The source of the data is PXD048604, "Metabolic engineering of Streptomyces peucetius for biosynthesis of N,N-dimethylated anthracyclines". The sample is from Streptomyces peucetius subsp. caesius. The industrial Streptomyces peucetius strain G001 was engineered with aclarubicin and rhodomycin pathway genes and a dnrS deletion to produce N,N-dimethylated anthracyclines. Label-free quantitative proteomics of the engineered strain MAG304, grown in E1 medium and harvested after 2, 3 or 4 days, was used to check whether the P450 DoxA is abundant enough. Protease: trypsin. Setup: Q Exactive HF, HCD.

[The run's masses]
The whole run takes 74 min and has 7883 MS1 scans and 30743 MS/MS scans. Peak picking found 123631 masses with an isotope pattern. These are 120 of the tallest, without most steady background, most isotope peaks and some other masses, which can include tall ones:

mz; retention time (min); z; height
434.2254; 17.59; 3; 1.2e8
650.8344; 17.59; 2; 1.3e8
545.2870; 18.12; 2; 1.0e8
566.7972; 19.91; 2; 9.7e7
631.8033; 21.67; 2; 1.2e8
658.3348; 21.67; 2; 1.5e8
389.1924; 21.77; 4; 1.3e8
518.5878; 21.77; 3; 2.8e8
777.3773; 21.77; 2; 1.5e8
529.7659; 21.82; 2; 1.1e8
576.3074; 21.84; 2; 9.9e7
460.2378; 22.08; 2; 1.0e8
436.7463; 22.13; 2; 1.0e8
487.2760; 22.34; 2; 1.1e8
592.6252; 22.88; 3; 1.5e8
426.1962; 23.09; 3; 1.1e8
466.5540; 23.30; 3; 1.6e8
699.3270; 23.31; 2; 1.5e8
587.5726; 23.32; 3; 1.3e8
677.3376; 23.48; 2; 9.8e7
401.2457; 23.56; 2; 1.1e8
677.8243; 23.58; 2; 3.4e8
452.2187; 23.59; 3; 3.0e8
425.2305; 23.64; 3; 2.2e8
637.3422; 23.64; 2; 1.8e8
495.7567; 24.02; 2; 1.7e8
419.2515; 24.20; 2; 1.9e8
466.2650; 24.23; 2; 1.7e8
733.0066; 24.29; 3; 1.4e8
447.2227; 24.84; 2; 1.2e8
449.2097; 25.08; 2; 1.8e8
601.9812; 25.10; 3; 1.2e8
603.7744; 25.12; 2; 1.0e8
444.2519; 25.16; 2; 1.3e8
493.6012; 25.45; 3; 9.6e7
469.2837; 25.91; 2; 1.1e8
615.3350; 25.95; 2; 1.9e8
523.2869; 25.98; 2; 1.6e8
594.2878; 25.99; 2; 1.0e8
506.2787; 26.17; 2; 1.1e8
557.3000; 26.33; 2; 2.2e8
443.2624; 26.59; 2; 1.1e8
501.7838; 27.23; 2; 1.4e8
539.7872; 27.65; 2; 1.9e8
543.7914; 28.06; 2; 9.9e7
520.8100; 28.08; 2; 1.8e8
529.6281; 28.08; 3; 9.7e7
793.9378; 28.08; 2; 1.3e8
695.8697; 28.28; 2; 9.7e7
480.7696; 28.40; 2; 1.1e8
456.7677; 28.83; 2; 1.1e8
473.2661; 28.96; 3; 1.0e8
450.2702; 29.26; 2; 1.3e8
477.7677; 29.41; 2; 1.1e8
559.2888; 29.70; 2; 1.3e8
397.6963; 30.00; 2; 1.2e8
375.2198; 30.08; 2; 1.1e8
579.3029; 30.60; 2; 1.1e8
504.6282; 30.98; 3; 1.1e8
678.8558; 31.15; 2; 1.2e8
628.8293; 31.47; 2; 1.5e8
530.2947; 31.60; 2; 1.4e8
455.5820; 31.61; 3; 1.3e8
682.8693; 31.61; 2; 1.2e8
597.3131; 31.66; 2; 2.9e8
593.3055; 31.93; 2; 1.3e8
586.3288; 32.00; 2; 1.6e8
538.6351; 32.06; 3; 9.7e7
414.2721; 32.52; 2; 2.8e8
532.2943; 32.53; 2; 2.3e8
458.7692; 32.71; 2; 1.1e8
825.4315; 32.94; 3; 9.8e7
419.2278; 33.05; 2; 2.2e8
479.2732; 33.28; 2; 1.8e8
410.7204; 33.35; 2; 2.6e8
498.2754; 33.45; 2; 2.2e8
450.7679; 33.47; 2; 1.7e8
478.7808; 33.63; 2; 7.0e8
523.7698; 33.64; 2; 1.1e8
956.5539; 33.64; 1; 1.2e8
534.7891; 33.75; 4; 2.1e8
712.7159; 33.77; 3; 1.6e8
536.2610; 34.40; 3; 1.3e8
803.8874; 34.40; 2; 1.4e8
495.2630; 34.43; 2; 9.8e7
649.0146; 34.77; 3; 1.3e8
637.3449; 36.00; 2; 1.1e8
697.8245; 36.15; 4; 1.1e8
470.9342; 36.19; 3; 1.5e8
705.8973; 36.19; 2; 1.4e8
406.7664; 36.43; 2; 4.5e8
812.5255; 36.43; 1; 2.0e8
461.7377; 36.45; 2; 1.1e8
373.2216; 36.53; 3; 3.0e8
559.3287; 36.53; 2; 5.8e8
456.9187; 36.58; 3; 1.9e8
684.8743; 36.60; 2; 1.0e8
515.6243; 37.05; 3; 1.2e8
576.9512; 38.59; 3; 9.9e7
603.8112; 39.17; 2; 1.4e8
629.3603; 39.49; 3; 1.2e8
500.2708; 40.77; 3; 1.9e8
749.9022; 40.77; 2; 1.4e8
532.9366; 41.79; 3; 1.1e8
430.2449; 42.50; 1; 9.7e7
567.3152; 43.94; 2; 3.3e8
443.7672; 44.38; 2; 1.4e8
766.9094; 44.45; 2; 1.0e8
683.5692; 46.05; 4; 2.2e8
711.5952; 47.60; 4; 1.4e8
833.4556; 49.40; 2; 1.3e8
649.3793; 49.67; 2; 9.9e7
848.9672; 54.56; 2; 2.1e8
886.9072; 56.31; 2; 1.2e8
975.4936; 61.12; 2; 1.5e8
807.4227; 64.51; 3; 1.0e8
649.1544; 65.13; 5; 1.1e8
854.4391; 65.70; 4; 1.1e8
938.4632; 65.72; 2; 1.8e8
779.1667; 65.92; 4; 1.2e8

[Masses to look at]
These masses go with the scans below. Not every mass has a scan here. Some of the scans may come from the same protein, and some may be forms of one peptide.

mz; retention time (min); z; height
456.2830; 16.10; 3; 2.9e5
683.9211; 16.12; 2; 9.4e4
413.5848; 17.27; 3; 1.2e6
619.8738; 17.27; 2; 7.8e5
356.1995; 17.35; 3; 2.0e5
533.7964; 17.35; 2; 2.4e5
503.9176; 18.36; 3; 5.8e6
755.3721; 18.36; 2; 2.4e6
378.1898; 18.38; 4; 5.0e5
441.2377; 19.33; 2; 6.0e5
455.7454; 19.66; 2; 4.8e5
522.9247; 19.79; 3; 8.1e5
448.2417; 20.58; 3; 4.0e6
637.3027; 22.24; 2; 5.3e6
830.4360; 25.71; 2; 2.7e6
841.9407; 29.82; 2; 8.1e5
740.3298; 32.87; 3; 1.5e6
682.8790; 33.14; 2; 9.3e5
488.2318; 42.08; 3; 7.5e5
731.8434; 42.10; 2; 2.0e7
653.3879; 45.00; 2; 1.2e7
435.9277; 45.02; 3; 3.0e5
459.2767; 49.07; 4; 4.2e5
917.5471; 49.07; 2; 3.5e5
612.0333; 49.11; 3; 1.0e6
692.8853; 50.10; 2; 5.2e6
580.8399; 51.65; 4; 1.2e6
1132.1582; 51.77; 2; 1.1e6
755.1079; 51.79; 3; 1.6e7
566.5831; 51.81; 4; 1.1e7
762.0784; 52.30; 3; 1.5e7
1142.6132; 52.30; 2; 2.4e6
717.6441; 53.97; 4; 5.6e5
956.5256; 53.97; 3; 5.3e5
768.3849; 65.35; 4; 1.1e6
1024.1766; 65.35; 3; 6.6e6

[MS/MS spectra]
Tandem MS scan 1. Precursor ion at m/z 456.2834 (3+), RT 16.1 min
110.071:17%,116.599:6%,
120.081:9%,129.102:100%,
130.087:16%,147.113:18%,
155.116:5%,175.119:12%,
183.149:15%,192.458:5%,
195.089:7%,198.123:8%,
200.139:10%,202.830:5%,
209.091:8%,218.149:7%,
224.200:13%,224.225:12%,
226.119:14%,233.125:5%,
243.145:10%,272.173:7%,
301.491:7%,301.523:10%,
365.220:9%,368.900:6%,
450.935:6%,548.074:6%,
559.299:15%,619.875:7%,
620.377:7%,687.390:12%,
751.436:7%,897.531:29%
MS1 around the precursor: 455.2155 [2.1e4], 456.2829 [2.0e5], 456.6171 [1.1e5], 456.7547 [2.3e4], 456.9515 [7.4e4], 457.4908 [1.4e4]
Shortlist:
1. KVNKPLKGHFAK [98%]
Ion assignments:
ion	m/z
y1-18	129.10
y8	897.53
y1	147.11
imm H	110.07
y1-17	130.09
y5	559.30
y6	687.39
y2-18	200.14
imm F	120.08
y3	365.22
y2	218.15
y11(2+) isotope	620.38
y11(2+)	619.88

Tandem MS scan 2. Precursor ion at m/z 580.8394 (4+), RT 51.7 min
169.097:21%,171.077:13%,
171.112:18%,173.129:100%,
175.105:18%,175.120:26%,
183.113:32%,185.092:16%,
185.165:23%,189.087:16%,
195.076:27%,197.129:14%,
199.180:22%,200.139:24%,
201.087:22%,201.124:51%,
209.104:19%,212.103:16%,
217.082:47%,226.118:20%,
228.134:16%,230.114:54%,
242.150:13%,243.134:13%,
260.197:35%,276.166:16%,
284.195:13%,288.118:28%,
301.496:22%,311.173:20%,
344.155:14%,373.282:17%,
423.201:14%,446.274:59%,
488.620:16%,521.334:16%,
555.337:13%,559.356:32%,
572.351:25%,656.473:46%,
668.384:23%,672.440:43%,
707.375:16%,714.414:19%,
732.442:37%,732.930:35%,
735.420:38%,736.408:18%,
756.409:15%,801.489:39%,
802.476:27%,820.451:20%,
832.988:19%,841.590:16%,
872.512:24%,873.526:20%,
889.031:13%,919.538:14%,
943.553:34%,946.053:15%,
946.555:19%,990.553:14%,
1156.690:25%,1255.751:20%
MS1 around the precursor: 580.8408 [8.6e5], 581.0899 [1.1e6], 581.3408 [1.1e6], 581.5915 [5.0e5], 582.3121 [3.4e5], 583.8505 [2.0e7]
Shortlist:
1. VTTQNLTVHAVDAEK(cam)GLLLIK [75%]
Ion assignments:
ion	m/z
a2	173.13
b2	201.12
y6	656.47
y13(2+)	732.44
y2	260.20
b2-18	183.11
y10	1156.69
y11	1255.75
y17(2+) isotope	946.56
y3	373.28
y9(2+)	521.33
y13(3+)	488.62
y7	841.59
y17(2+)	946.05
internal TQN	344.16
internal HAVD	423.20
internal GLL	284.20
y16(2+)	889.03
y15(3+)	555.34

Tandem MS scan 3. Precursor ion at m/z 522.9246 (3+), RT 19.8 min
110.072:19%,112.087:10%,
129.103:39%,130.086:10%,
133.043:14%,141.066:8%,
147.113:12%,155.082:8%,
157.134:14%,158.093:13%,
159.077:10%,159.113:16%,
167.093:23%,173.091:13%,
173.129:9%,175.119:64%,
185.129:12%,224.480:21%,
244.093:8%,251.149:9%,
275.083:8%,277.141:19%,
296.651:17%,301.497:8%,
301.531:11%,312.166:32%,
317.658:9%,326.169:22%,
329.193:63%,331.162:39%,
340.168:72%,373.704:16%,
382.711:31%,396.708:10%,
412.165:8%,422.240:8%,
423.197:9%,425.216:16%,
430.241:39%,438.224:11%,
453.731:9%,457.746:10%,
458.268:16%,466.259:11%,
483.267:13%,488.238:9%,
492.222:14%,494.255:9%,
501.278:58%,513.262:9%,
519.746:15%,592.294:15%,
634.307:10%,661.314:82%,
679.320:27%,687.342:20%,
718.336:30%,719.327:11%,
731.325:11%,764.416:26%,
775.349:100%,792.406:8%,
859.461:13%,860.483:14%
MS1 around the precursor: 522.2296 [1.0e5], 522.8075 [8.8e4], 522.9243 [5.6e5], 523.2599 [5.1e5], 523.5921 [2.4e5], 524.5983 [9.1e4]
Shortlist:
1. (cam)-HRSPGSIGGC(cam)ATPGR [70%]
Ion assignments:
ion	m/z
y8	775.35
y6	661.31
b6(2+)	340.17
y1	175.12
y3	329.19
y5	501.28
y4	430.24
y6(2+)	331.16
y3-17	312.17
y7	718.34
b6	679.32
a7	764.42
a1	167.09
imm H	110.07
b5(2+)	296.65
b8(2+)	425.22
b5	592.29
imm C(cam)	133.04
y1-17	158.09
y5-18	483.27
internal AT	173.09
b3	438.22
b7(2+)	396.71
imm R-17	112.09
b9(2+)	453.73
y10(2+)	488.24
internal GGC(cam)	275.08
b7	792.41
internal PG	155.08

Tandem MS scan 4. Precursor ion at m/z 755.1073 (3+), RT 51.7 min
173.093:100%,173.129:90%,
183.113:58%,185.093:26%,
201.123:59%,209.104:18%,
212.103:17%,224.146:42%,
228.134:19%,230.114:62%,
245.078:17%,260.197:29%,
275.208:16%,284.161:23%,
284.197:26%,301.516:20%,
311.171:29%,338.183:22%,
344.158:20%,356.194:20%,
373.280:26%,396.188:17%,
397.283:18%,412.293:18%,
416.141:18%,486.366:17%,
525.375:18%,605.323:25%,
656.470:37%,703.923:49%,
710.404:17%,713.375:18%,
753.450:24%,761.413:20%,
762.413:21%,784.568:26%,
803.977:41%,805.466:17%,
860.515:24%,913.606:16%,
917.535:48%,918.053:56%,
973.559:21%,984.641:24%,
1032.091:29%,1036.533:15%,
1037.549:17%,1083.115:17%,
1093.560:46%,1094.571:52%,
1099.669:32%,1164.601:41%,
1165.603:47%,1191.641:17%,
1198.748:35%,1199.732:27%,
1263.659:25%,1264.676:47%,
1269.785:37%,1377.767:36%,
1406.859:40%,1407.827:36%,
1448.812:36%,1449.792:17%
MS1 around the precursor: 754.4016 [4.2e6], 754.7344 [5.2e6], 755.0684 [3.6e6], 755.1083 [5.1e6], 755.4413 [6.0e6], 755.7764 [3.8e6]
Shortlist:
1. VTTQNLTVHAVDAEKGLLLIK [99%]
Ion assignments:
ion	m/z
a2	173.13
b2	201.12
b2-18	183.11
y13(2+)	703.92
y17(2+)	917.54
y15(2+)	803.98
y13	1406.86
y6	656.47
y12	1269.79
y11	1198.75
y10	1099.67
y2	260.20
y19(2+)	1032.09
y7	784.57
y3	373.28
internal GLL	284.20
y16(2+)	860.52
y14(2+)	753.45
y9	984.64
b3-18	284.16
internal TVH	338.18
internal TQN	344.16
internal QNL	356.19
internal KGLL	412.29
internal GLLL	397.28
y4	486.37
y8	913.61

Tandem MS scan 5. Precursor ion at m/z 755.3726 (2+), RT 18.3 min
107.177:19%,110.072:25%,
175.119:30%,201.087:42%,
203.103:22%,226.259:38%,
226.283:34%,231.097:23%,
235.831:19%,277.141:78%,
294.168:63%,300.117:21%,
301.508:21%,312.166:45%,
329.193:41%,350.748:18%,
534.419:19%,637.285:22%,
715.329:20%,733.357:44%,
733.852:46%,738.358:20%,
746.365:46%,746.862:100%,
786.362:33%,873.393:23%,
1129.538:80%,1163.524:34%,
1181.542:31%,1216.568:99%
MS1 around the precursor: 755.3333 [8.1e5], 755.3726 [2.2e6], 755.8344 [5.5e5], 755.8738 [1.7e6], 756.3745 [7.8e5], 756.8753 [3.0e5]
Shortlist:
1. HRSPGSIGGC(cam)ATPGR [90%]
Ion assignments:
ion	m/z
parent-17(2+)	746.86
y13	1216.57
y12	1129.54
b2-17	277.14
b2	294.17
parent-18(2+)	746.37
y3-17	312.17
y3	329.19
b12-18	1163.52
b12	1181.54
y1	175.12
imm H	110.07

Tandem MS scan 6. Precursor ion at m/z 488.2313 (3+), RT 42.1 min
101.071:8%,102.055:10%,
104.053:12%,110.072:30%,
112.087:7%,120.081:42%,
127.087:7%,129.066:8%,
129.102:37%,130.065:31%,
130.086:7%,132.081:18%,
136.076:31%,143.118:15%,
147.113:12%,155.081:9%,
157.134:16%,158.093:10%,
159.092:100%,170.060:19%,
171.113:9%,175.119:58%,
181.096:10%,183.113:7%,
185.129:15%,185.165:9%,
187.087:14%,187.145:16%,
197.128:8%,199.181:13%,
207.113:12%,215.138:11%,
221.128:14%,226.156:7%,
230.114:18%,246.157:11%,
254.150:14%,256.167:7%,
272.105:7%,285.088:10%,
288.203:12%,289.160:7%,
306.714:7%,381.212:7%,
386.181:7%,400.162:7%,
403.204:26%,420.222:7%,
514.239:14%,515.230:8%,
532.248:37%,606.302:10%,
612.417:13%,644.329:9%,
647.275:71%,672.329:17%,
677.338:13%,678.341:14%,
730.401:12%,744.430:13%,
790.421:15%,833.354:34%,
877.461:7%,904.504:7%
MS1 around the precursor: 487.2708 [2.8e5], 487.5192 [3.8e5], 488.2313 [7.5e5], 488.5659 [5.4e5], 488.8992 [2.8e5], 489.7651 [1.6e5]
Shortlist:
1. LGMTQVWDENNR [99%]
Ion assignments:
ion	m/z
imm W	159.09
y5	647.28
y1	175.12
y4	532.25
y6	833.35
b4	403.20
a2	143.12
b5-17	514.24
imm M	104.05
imm E	102.06
y1-17	158.09
b2	171.11
imm Q	101.07
imm R-17	112.09
y3-17	386.18
y2	289.16

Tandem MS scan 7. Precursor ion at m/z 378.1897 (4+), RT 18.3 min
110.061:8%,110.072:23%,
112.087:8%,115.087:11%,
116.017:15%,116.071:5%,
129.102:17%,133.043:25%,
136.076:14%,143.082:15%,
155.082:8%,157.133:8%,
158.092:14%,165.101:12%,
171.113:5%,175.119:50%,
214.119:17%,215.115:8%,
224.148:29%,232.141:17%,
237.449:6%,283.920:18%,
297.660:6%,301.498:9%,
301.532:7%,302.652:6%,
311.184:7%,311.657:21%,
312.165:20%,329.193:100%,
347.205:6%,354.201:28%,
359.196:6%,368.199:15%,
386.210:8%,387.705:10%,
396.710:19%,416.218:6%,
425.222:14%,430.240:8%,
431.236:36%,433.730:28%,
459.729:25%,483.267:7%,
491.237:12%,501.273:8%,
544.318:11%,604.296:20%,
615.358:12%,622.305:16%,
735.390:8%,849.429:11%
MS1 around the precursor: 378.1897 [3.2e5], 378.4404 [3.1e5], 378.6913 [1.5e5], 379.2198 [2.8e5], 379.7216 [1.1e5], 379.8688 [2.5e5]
Shortlist:
1. HRSPGSIGGC(cam)ATPGR [99%]
Ion assignments:
ion	m/z
y3	329.19
y1	175.12
imm C(cam)	133.04
imm H	110.07
b6(2+)	311.66
b6-18	604.30
y3-17	312.17
b8(2+)	396.71
y2	232.14
b6	622.31
b7(2+)	368.20
y1-17	158.09
b9(2+)	425.22
y3(2+)	165.10
b9	849.43
b8-18(2+)	387.71
b7	735.39
imm R-17	112.09
y4	430.24
internal PG	155.08
y5	501.27
y2-17	215.12
y3-18	311.18
y5-18	483.27
b9-18(2+)	416.22
b7-18(2+)	359.20
b6-18(2+)	302.65
internal IG	171.11

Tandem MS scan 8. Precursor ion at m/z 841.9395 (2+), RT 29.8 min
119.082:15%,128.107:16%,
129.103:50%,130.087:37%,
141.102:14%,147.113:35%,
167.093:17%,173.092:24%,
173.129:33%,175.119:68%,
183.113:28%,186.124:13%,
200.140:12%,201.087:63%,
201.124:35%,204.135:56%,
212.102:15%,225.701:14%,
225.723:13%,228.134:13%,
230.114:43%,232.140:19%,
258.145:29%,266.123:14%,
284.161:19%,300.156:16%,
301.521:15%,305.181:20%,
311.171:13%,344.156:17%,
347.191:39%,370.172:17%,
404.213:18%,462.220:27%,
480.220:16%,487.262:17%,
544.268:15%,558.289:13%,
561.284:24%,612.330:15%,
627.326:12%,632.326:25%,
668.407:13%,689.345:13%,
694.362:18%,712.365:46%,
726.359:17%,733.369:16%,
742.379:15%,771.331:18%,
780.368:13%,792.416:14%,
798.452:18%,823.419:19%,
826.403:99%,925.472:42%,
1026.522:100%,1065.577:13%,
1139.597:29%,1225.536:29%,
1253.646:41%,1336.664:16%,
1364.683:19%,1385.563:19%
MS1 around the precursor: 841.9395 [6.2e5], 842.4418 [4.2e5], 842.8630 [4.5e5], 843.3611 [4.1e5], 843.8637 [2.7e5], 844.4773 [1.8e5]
Shortlist:
1. VTTQNLTVH(cam)AVDAEK [70%]
Ion assignments:
ion	m/z
y9	1026.52
y7	826.40
internal AE	201.09
y1-18	129.10
internal TQ	230.11
y8	925.47
y11	1253.65
y3	347.19
y1-17	130.09
b2	201.12
y1	147.11
a2	173.13
y10	1139.60
y2-18	258.15
b2-18	183.11
y4	462.22
y6	632.33
internal AE-28	173.09
y5	561.28
b3-18	284.16
y12-17	1364.68
internal TQN	344.16
internal H(cam)AVD	480.22
y13-17(2+)	733.37
b12	1336.66
internal TQ-18	212.10
b5	544.27
internal H(cam)A	266.12
y14(2+)	792.42
internal NL	228.13
y11(2+)	627.33
internal NL-28	200.14

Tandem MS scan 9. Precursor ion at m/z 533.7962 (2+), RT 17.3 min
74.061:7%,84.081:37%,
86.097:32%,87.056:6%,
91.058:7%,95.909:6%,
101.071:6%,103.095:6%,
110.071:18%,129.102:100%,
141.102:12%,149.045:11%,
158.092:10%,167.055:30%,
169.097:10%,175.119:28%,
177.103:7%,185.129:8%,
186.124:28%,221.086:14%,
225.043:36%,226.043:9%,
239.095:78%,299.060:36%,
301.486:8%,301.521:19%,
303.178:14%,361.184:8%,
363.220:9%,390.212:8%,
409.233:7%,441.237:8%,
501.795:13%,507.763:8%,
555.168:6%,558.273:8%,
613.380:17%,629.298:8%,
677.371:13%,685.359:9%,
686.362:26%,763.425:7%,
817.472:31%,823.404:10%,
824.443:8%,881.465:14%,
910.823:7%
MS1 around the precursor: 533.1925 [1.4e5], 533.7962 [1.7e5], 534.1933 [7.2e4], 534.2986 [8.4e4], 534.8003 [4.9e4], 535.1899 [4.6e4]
Shortlist:
1. GKGFAGVM(ox)KR [90%]
Ion assignments:
ion	m/z
imm K-17	84.08
y8-64	817.47
b2	186.12
y1	175.12
y6-64	613.38
y8	881.47
parent-64(2+)	501.80
y6	677.37
y1-17	158.09
b2-17	169.10
y8(2+)	441.24
y7	824.44
b4	390.21

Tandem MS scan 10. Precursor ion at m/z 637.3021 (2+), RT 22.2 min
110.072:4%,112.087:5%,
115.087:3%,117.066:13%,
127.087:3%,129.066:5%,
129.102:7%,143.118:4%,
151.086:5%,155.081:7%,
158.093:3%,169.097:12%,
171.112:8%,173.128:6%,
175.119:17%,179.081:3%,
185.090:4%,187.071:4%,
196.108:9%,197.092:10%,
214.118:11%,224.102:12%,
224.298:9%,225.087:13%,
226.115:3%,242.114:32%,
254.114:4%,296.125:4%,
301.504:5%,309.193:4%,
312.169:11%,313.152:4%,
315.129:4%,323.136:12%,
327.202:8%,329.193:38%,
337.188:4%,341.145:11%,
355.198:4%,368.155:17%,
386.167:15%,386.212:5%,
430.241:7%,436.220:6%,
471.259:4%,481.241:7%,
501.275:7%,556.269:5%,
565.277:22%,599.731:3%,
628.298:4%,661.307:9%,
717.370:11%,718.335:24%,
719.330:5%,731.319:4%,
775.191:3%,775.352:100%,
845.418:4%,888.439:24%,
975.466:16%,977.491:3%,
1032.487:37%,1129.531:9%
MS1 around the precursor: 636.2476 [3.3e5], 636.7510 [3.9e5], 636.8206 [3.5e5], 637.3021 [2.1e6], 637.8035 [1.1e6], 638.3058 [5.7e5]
Compared with scan 7, this peptide measures about 236.14 Da lighter. Recurring here: scan 7's y1, y3, y4 and y5. Moved by the same mass: scan 7's b6 to 386.17 (b4 here).
Shortlist:
1. (cam)-SPGSIGGC(cam)ATPGR [85%]
Ion assignments:
ion	m/z
y8	775.35
y3	329.19
y11	1032.49
b2	242.11
y7	718.34
y9	888.44
y12(2+)	565.28
y1	175.12
b4-18	368.16
y10	975.47
b4	386.17
a1	117.07
b2-18	224.10
a2	214.12
y3-17	312.17
y12	1129.53
y6	661.31
internal IG	171.11
y5	501.28
b5-18	481.24
y4	430.24
internal PG	155.08
b6	556.27
imm R-17	112.09
parent-18(2+)	628.30
internal IG-28	143.12
internal PGSI	355.20
y1-17	158.09
internal PG-28	127.09

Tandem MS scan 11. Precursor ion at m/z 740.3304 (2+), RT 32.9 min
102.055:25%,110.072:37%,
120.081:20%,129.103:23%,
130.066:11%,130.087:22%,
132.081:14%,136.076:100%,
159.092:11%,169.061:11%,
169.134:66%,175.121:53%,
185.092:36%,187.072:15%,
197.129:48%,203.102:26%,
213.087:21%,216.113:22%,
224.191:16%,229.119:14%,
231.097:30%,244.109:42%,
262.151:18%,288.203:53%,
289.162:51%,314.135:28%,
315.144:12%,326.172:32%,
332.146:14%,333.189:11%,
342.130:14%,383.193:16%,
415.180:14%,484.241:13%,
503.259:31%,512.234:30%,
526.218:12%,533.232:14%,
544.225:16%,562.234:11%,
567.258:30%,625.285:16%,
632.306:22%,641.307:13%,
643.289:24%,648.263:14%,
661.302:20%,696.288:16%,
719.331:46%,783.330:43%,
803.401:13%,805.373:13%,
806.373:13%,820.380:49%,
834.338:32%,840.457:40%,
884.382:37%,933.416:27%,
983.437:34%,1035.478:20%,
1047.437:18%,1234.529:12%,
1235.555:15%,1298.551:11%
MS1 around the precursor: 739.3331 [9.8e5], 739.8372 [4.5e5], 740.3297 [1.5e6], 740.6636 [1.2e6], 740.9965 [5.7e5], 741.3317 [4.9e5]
Shortlist:
1. LGM(ox)TQVWDEN(deam)NR [65%]
2. LGM(ox)TQVWDENN(deam)R [5%]
Too few site-determining ions to place the modification firmly.
Ion assignments (first sequence):
ion	m/z
y1	175.12
y2	289.16
y6	834.34
y7	933.42
imm E	102.06
y4	533.23
y5	648.26
imm W	159.09

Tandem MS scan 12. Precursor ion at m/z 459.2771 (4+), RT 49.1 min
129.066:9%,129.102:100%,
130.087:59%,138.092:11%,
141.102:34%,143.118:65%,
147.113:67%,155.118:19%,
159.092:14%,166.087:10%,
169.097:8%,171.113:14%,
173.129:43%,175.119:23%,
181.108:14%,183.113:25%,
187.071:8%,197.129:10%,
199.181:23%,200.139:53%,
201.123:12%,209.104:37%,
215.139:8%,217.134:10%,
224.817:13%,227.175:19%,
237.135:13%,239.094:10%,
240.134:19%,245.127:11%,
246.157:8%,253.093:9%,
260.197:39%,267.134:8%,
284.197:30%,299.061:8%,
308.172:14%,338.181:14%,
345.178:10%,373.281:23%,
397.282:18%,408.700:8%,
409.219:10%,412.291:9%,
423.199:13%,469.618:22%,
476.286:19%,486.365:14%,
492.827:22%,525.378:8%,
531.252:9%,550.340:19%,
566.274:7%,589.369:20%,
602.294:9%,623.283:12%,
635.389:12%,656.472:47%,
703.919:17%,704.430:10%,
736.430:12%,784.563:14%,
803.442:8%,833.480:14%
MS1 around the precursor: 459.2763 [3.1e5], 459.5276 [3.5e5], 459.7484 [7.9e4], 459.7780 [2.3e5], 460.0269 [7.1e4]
Compared with scan 4, this peptide measures about 429.22 Da lighter. Recurring here: scan 4's y2, y3, y4, y6, y7 and y13(2+).
Shortlist:
1. NLTVHAVDAEKGLLLIK [99%]
Ion assignments:
ion	m/z
y1-18	129.10
y1	147.11
y1-17	130.09
a2	200.14
y6	656.47
y2	260.20
internal GLL	284.20
y3	373.28
y13(3+)	469.62
y9(2+)	492.83
y10(2+)	550.34
internal GLLL	397.28
y13(2+)	703.92
y4	486.37
y7	784.56
internal TVH	338.18
internal VHA	308.17
internal HAVD	423.20
y12(2+)	635.39
internal TVHA	409.22
internal KGLL	412.29

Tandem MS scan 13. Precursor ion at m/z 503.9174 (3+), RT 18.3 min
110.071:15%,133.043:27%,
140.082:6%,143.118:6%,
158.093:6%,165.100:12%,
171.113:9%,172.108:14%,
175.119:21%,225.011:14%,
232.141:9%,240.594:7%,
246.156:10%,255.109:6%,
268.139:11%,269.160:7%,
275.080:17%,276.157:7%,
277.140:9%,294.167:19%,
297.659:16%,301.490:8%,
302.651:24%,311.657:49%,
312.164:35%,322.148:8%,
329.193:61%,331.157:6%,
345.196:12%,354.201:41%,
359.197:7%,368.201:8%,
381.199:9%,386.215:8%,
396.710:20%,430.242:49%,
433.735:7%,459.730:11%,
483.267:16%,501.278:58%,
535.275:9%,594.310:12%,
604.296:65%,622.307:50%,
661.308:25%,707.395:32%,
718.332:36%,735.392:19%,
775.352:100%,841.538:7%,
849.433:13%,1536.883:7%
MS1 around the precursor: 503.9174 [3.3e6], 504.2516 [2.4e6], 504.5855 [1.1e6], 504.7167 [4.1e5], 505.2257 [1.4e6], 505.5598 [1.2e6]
Same neutral mass as scan 5, at another charge and at about the same time. Recurring here: scan 5's b2, y1 and y3.
Shortlist:
1. HRSPGSIGGC(cam)ATPGR [99%]
Ion assignments:
ion	m/z
y8	775.35
b6-18	604.30
y3	329.19
y5	501.28
b6	622.31
y4	430.24
b6(2+)	311.66
y7	718.33
y3-17	312.16
a7	707.40
imm C(cam)	133.04
y6	661.31
b6-18(2+)	302.65
y1	175.12
b8(2+)	396.71
b2	294.17
b7	735.39
internal GGC(cam)	275.08
y5-18	483.27
imm H	110.07
b9	849.43
a6	594.31
y3(2+)	165.10
b5(2+)	268.14
b3	381.20
b5	535.28
internal IG	171.11
b2-17	277.14
y2	232.14
b7(2+)	368.20
b7-18(2+)	359.20
b2-18	276.16
internal IG-28	143.12
y1-17	158.09
y6(2+)	331.16

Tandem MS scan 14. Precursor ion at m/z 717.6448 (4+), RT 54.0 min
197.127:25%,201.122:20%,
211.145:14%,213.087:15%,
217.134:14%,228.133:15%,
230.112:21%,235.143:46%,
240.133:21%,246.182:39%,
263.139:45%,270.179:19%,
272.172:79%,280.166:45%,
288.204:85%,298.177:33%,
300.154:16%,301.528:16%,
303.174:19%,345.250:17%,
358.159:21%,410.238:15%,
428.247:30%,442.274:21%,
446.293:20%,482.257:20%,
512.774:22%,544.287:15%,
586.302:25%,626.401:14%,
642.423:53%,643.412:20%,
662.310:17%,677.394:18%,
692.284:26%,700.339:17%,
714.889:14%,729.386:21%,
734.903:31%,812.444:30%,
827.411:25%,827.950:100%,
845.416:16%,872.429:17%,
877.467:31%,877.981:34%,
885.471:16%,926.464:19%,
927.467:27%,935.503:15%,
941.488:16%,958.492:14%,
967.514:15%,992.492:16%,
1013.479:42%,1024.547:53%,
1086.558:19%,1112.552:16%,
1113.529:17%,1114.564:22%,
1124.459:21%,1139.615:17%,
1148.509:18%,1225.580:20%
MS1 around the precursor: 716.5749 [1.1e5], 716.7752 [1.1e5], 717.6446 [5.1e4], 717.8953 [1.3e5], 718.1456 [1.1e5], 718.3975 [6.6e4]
Shortlist:
1. GVLGEKLGMTQVWDENNRVVPVTVVK [90%]
Ion assignments:
ion	m/z
y14(2+)	827.95
y6	642.42
internal PVT-18	280.17
y2	246.18
internal PVT	298.18
y15(2+)	877.47
y13(2+)	734.90
internal LGEK	428.25
y4	446.29
b3	270.18
y12(2+)	677.39
y3	345.25
b9	885.47
internal LGE	300.15

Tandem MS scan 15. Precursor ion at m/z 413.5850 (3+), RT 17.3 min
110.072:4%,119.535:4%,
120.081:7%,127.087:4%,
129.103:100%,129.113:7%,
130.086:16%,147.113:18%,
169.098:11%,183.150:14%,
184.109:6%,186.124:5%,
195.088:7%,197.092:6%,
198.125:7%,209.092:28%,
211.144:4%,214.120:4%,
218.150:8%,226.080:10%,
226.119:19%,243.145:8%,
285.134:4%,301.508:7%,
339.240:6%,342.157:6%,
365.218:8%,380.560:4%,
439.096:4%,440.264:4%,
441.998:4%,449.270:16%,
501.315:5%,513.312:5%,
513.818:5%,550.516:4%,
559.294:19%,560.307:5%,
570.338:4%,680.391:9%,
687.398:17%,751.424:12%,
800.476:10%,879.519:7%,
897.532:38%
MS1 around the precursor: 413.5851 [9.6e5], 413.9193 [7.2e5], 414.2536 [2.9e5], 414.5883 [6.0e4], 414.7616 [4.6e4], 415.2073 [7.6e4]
Relative to scan 1, the neutral mass is about 128.10 Da lighter. The peaks in common include that scan's y1, y2, y3, y5, y6 and y8.
Shortlist:
1. VNKPLKGHFAK [99%]
Ion assignments:
ion	m/z
y1-18	129.10
y8	897.53
y5	559.29
y1	147.11
y6	687.40
y8(2+)	449.27
y1-17	130.09
y7	800.48
internal PLKGHF	680.39
y2	218.15
y3	365.22
imm F	120.08
b2-17	197.09
internal GHF	342.16
internal KPL	339.24
y9(2+) isotope	513.82
y9(2+)	513.31
a2	186.12
b2	214.12
y10(2+)	570.34
y10(3+)	380.56
imm H	110.07

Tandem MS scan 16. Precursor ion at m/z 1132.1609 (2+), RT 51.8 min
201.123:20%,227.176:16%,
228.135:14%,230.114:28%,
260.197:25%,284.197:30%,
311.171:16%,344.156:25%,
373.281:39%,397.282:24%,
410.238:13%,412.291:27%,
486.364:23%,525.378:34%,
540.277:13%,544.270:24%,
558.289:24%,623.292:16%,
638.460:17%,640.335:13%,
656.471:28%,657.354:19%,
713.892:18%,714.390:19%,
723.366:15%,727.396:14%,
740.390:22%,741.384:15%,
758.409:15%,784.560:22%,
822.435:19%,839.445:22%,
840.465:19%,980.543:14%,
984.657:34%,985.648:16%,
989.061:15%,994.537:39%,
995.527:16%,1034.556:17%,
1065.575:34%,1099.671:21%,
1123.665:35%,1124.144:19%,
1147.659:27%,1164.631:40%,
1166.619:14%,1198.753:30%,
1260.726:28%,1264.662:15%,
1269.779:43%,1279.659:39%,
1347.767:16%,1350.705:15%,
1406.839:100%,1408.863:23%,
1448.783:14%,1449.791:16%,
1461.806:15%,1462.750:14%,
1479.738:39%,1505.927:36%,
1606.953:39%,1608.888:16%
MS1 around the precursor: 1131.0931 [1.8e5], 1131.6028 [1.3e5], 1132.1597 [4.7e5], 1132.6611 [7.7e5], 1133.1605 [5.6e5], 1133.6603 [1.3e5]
The same neutral mass as scan 4, at another charge and at about the same time. Recurring here: scan 4's y4, y6, y7, y9, y10, y11, y12 and y13.
Shortlist:
1. VTTQNLTVHAVDAEKGLLLIK [99%]
Ion assignments:
ion	m/z
y13	1406.84
y12	1269.78
b11	1164.63
y3	373.28
b9	994.54
b14	1479.74
y15	1606.95
b12	1279.66
y14	1505.93
y9	984.66
b10	1065.58
internal GLL	284.20
y11	1198.75
y6	656.47
internal TQ	230.11
internal KGLL	412.29
y2	260.20
internal TQN	344.16
b5	544.27
internal GLLL	397.28
y4	486.36
y7	784.56
b7-18	740.39
y10	1099.67
b2	201.12
b6	657.35
internal LL	227.18
b7-17	741.38
b7	758.41
b13	1350.71
internal NL	228.14
b12(2+)	640.34

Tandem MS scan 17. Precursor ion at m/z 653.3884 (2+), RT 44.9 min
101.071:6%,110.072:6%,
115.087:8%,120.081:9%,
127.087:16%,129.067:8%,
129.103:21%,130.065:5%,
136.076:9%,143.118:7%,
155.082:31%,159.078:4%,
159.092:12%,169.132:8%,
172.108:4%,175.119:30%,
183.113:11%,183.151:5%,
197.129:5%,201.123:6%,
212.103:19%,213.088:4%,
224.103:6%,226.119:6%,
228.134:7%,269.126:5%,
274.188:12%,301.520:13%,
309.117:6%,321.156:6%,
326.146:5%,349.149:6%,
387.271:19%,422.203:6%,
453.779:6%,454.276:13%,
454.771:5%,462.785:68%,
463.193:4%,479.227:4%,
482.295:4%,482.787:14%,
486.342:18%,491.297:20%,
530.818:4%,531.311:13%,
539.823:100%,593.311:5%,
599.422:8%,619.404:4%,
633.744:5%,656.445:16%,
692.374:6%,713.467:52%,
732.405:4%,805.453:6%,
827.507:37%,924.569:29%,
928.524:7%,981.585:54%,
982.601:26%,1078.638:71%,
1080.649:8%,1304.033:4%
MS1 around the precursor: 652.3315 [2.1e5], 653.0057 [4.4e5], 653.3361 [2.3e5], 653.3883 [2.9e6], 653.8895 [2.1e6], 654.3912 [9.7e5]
Shortlist:
1. GAVPGPNGGLVLVR [99%]
Ion assignments:
ion	m/z
y11(2+)	539.82
y11	1078.64
y9(2+)	462.79
y10	981.59
y7	713.47
y8	827.51
internal PG	155.08
y1	175.12
y9	924.57
y10(2+)	491.30
internal PN	212.10
y3	387.27
y4	486.34
y6	656.45
internal PG-28	127.09
y10-17(2+)	482.79
y11-17(2+)	531.31
y9-17(2+)	454.28
y2	274.19
internal VP-28	169.13
b2	129.07
y5	599.42
b3	228.13
a2	101.07
b7	593.31
internal GPNG	326.15
internal VP	197.13
internal GPN	269.13

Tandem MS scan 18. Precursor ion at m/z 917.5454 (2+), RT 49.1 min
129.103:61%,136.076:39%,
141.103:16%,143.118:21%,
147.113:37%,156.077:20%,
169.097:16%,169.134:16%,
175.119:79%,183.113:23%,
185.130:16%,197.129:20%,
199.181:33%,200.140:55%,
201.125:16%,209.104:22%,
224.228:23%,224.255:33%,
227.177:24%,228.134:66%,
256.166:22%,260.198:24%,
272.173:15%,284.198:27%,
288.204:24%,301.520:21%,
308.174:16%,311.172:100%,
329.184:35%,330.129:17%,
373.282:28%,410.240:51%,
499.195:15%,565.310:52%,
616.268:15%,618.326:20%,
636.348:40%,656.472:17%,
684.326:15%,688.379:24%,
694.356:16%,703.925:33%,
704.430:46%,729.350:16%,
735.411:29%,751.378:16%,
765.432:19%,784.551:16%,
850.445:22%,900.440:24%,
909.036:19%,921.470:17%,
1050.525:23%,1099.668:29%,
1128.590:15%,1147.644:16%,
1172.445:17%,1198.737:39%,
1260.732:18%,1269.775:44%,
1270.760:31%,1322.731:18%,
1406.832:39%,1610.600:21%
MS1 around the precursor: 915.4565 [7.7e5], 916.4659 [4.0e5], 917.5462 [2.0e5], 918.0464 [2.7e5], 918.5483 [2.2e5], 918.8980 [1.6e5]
The same neutral mass as scan 12, at another charge and at about the same time. Recurring here: scan 12's y1, y2, y3, y6, y7 and y13(2+).
Shortlist:
1. NLTVHAVDAEKGLLLIK [99%]
Ion assignments:
ion	m/z
b3-18	311.17
b2	228.13
y1-18	129.10
a2	200.14
b5	565.31
b4-18	410.24
y13(2+) isotope	704.43
y12	1269.78
b6	636.35
y13	1406.83
y11	1198.74
y1	147.11
b3	329.18
internal LL-28	199.18
y13(2+)	703.93
b7	735.41
y10	1099.67
y3	373.28
internal GLL	284.20
internal LL	227.18
y2	260.20
b10	1050.53
internal TV-18	183.11
internal HA	209.10
b8	850.45
b12(2+)	618.33
parent-17(2+)	909.04
b9	921.47
y6	656.47
y7	784.55
internal TV	201.13
internal VHA	308.17

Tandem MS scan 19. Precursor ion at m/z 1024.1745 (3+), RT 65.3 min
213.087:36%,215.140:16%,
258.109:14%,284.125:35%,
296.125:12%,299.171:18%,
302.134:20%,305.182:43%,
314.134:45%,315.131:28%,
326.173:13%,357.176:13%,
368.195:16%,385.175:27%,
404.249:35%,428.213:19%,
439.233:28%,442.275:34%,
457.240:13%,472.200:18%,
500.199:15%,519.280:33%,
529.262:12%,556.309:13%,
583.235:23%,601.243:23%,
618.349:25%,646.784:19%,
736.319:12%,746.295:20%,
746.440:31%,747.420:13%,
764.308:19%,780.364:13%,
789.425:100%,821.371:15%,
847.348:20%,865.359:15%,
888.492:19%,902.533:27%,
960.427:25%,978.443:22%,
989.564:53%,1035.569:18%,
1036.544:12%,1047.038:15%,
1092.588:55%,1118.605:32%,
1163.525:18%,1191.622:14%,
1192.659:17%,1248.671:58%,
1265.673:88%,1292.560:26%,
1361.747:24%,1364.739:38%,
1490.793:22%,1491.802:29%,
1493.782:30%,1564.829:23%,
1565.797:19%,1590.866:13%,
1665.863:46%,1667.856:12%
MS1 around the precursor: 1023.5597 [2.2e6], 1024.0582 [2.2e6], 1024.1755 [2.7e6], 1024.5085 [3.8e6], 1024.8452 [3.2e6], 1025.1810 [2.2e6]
Shortlist:
1. TPDASEYTLGQEITAEVFESGVKVDVTGK [95%]
Ion assignments:
ion	m/z
y12	1265.67
y10	989.56
y16	1665.86
b3	314.13
y3	305.18
y13	1364.74
internal PD	213.09
internal PDA	284.13
y4	404.25
y5	519.28
y11	1118.61
y7	746.44
y14	1493.78
internal GQE	315.13
b4	385.18
y9	902.53
b12	1292.56
b9-18	960.43
y6	618.35
b6-18	583.24
y15	1564.83
b6	601.24
b9	978.44
internal TAE	302.13
b8-18	847.35
b7-18	746.30
b7	764.31
internal LGQE	428.21
b11	1163.53
internal LGQ	299.17
b5	472.20
internal TL	215.14
y20(2+)	1047.04
b8	865.36
internal PDASE	500.20
internal QE	258.11
a4	357.18
b3-18	296.13
a7	736.32
Probable co-eluting peptide: SAVGAAVELGVGFVPYSPLGR/2 at m/z 1023.56, with y4 442.28, b6 457.24, b7 556.31, y7 789.43, y8 888.49, y10 1092.59, y12 1248.67, y14 1490.79

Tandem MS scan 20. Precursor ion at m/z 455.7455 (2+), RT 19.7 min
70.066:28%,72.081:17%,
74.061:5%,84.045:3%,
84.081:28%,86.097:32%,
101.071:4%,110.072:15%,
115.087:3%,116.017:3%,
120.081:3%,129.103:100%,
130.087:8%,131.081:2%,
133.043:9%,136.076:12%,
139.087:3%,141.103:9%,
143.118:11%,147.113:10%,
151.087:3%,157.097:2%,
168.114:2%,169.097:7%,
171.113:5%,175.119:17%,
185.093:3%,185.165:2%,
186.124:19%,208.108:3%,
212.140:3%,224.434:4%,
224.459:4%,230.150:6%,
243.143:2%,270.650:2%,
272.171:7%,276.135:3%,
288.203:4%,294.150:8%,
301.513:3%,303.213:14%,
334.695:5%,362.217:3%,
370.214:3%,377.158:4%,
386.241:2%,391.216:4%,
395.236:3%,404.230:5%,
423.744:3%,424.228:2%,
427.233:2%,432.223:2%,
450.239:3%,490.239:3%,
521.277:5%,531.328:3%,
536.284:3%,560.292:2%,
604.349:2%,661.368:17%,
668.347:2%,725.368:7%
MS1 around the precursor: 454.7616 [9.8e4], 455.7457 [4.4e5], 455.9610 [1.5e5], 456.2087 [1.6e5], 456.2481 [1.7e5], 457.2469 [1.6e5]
Against scan 9, the neutral mass is about 156.10 Da lighter. The peaks in common include scan 9's b2. Shifted by that mass: that scan's y6 to 521.28 (y5 here), y7 to 668.35 (y6 here), y8 to 725.37 (y7 here).
Shortlist:
1. GKGFAGVM(ox)K [99%]
Ion assignments:
ion	m/z
y1-18	129.10
imm K-17	84.08
b2	186.12
y7-64	661.37
imm V	72.08
y1	147.11
y1-17	130.09
y2	294.15
b2-17	169.10
y7	725.37
y2-64	230.15
y5	521.28
parent-64(2+)	423.74
imm F	120.08
y4	450.24
y8-64(2+)	395.24
y6-64	604.35
b3	243.14
y4-64	386.24
b2-18	168.11
y8(2+)	427.23
y6	668.35

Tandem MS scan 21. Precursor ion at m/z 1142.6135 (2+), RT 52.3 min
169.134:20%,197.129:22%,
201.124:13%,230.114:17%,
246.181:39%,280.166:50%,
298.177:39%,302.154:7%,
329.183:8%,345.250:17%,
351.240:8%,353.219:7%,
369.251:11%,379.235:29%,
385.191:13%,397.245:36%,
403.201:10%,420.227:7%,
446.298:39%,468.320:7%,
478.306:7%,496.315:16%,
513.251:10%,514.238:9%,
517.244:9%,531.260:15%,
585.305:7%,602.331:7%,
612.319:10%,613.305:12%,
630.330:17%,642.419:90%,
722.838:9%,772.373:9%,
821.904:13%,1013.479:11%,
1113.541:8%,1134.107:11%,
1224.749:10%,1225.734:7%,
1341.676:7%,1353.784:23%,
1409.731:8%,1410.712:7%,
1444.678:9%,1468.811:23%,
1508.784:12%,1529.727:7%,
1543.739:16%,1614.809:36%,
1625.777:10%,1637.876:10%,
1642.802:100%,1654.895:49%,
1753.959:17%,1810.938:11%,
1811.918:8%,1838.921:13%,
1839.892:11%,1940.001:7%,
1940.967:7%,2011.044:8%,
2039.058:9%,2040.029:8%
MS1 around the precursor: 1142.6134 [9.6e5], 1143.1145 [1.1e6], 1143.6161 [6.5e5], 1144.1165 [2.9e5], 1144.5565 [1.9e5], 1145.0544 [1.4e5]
Against scan 14, this peptide measures about 583.34 Da lighter. Shared peaks include that scan's y2, y3, y4 and y6.
Shortlist:
1. LGMTQVWDENNRVVPVTVVK [99%]
Ion assignments:
ion	m/z
b14	1642.80
y6	642.42
internal PVT-18	280.17
y14	1654.90
y2	246.18
internal PVT	298.18
y4	446.30
internal VPVT	397.25
a14	1614.81
y13	1468.81
y12	1353.78
internal VP	197.13
internal VP-28	169.13
y3	345.25
internal TQ	230.11
y15	1753.96
b6	630.33
internal PVTVV	496.32
b13	1543.74
b5	531.26
b16	1838.92
internal VT	201.12
b14(2+)	821.90
b4-18	385.19
b6-17	613.31
a16	1810.94
parent-17(2+)	1134.11
b6-18	612.32
b4	403.20
b5-18	513.25
y11	1224.75
y14-17	1637.88
b14-17	1625.78
b13(2+)	772.37
b12(2+)	722.84
b18	2039.06
b5-17	514.24
b12	1444.68
a18	2011.04
internal TQV	329.18
b3	302.15
a6	602.33

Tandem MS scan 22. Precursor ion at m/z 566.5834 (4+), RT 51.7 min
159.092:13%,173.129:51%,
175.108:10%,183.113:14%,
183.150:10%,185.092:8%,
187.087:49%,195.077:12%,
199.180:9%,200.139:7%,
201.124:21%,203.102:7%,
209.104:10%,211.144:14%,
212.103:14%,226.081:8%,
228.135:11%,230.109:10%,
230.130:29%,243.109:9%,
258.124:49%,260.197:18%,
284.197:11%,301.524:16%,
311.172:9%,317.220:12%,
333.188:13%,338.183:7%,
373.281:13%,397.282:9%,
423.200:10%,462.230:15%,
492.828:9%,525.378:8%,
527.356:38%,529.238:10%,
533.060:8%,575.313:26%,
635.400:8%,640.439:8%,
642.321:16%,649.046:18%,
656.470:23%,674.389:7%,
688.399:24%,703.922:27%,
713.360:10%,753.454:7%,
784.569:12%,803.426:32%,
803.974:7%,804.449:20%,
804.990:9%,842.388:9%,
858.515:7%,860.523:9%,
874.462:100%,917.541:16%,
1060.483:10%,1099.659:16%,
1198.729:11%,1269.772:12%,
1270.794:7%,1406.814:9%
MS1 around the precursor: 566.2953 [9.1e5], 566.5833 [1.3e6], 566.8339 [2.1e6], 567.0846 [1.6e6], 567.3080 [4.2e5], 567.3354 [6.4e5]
Same neutral mass as scan 16, in a different charge state and at about the same time. The peaks in common include that scan's y2, y3, y6, y7, y10, y11, y12 and y13.
Shortlist:
1. VTTQNLTVHAVDAEKGLLLIK [99%]
Ion assignments:
ion	m/z
a2	173.13
y13(2+)	703.92
y19(3+)	688.40
y6	656.47
b2	201.12
y2	260.20
y10	1099.66
y17(2+)	917.54
b2-18	183.11
y3	373.28
y7	784.57
y12	1269.77
internal GLL	284.20
y11	1198.73
internal HAVD	423.20
y16(2+)	860.52
y13	1406.81
y9(2+)	492.83
internal GLLL	397.28
y12(2+)	635.40
y15(2+)	803.97
internal TVH	338.18
y14(2+)	753.45
Probable co-eluting peptide: AWADLLEGTR/2 at m/z 566.30, with b2 258.12, y3 333.19, y4 462.23, y5 575.31, y7 803.43, y8 874.46

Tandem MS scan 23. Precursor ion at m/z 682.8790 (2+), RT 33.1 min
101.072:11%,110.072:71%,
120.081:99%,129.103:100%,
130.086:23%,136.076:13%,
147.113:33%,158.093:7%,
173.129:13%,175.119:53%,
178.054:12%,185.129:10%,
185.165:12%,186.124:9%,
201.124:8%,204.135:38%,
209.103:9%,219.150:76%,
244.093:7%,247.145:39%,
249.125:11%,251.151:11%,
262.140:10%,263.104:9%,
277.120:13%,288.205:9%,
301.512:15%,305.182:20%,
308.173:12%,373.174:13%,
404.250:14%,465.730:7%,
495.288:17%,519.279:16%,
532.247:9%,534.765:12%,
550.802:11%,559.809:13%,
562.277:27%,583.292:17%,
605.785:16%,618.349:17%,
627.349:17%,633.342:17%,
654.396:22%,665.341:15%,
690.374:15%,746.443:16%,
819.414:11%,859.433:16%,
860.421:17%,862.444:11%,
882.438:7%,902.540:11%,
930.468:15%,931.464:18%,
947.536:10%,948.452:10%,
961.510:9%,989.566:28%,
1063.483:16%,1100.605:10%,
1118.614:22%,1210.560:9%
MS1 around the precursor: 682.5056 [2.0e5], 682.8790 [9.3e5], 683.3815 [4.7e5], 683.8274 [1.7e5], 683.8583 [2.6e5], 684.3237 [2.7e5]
Relative to scan 19, this peptide measures about 1705.76 Da lighter. The peaks in common include that scan's y3, y4, y5, y6, y7, y9, y10 and y11.
Shortlist:
1. VFESGVKVDVTGK [99%]
Ion assignments:
ion	m/z
y1-18	129.10
imm F	120.08
a2	219.15
b2	247.15
y2	204.14
y1	147.11
y10	989.57
y1-17	130.09
y11	1118.61
y3	305.18
y6	618.35
y10(2+)	495.29
y12(2+)	633.34
y7	746.44
y5	519.28
y4	404.25
internal ESGV	373.17
y11(2+)	559.81
internal FE	277.12
internal VT-28	173.13
y11-18(2+)	550.80
y9	902.54
internal FE-28	249.13
y11-18	1100.61
y2-18	186.12
b9	961.51
internal VT	201.12

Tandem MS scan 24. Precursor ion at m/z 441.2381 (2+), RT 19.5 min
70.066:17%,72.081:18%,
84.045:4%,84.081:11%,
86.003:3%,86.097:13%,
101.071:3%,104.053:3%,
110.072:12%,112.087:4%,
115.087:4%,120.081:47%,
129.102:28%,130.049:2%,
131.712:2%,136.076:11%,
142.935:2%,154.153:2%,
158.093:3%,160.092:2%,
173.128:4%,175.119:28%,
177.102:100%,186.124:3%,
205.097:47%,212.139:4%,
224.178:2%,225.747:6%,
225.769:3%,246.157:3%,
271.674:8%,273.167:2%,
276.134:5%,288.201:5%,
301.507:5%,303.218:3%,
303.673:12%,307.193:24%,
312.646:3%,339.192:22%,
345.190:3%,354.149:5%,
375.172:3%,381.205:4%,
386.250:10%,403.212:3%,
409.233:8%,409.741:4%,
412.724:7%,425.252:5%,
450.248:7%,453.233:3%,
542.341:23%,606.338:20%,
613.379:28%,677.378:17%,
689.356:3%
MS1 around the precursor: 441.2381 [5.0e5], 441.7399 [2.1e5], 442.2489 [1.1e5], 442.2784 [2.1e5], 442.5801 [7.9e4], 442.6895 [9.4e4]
Against scan 9, this peptide measures about 185.12 Da lighter. Recurring here: that scan's y1 and y6. Moved by the same mass: that scan's b4 to 205.10 (b2 here).
Shortlist:
1. GFAGVM(ox)KR [99%]
Ion assignments:
ion	m/z
a2	177.10
b2	205.10
imm F	120.08
y1	175.12
y6-64	613.38
y6-64(2+)	307.19
y5-64	542.34
y6(2+)	339.19
y5	606.34
imm V	72.08
y6	677.38
y5(2+)	303.67
imm K-17	84.08
y3-64	386.25
y5-64(2+)	271.67
y7(2+)	412.72
y3	450.25
b3	276.13
imm R-17	112.09
internal AGVM(ox)	375.17
y1-17	158.09
y2	303.22
imm M	104.05

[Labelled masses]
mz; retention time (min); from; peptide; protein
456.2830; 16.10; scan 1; KVNKPLKGHFAK; rplC
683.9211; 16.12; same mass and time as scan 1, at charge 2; KVNKPLKGHFAK; rplC
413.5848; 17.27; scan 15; VNKPLKGHFAK; rplC
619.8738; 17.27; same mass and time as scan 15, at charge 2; VNKPLKGHFAK; rplC
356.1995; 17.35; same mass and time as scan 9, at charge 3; GKGFAGVM(ox)KR; rplC
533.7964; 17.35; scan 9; GKGFAGVM(ox)KR; rplC
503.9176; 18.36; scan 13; HRSPGSIGGC(cam)ATPGR; rplC
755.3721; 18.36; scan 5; HRSPGSIGGC(cam)ATPGR; rplC
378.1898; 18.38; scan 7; HRSPGSIGGC(cam)ATPGR; rplC
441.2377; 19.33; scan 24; GFAGVM(ox)KR; rplC
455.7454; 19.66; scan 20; GKGFAGVM(ox)K; rplC
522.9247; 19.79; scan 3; (cam)-HRSPGSIGGC(cam)ATPGR (uncertain); rplC, if the peptide is right
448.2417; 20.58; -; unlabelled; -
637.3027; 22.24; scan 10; (cam)-SPGSIGGC(cam)ATPGR; rplC
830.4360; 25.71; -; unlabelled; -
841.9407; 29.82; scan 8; VTTQNLTVH(cam)AVDAEK (uncertain); rplC, if the peptide is right
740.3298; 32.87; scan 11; LGM(ox)TQVWDEN(deam)NR (uncertain); rplC, if the peptide is right
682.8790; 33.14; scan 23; VFESGVKVDVTGK; rplC
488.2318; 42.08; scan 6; LGMTQVWDENNR; rplC
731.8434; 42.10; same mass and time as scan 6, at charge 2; LGMTQVWDENNR; rplC
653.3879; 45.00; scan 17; GAVPGPNGGLVLVR; rplC
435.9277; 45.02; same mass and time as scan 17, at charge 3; GAVPGPNGGLVLVR; rplC
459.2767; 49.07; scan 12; NLTVHAVDAEKGLLLIK; rplC
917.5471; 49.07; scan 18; NLTVHAVDAEKGLLLIK; rplC
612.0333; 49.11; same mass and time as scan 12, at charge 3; NLTVHAVDAEKGLLLIK; rplC
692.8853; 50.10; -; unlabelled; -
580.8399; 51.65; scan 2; VTTQNLTVHAVDAEK(cam)GLLLIK (uncertain); rplC, if the peptide is right
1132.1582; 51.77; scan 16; VTTQNLTVHAVDAEKGLLLIK; rplC
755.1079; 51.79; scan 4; VTTQNLTVHAVDAEKGLLLIK; rplC
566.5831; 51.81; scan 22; VTTQNLTVHAVDAEKGLLLIK; rplC
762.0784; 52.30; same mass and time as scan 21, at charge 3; LGMTQVWDENNRVVPVTVVK; rplC
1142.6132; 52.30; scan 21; LGMTQVWDENNRVVPVTVVK; rplC
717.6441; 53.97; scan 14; GVLGEKLGMTQVWDENNRVVPVTVVK; rplC
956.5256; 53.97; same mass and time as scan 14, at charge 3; GVLGEKLGMTQVWDENNRVVPVTVVK; rplC
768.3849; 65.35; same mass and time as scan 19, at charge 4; TPDASEYTLGQEITAEVFESGVKVDVTGK; rplC
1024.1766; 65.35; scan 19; TPDASEYTLGQEITAEVFESGVKVDVTGK; rplC

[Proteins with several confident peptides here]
- Scans 1, 4, 5, 6, 7, 9, 10, 12, 13, 14, 15, 16, 17, 18, 19, 20, 21, 22, 23 and 24: 15 peptides of Large ribosomal subunit protein uL3 (rplC, A0ABY6IA71). These scans cover residues 7-32, 63-74, 88-116, 119-128, 144-158 and 174-208 of its 214 residues. Scans 2, 3, 8 and 11 may belong here too.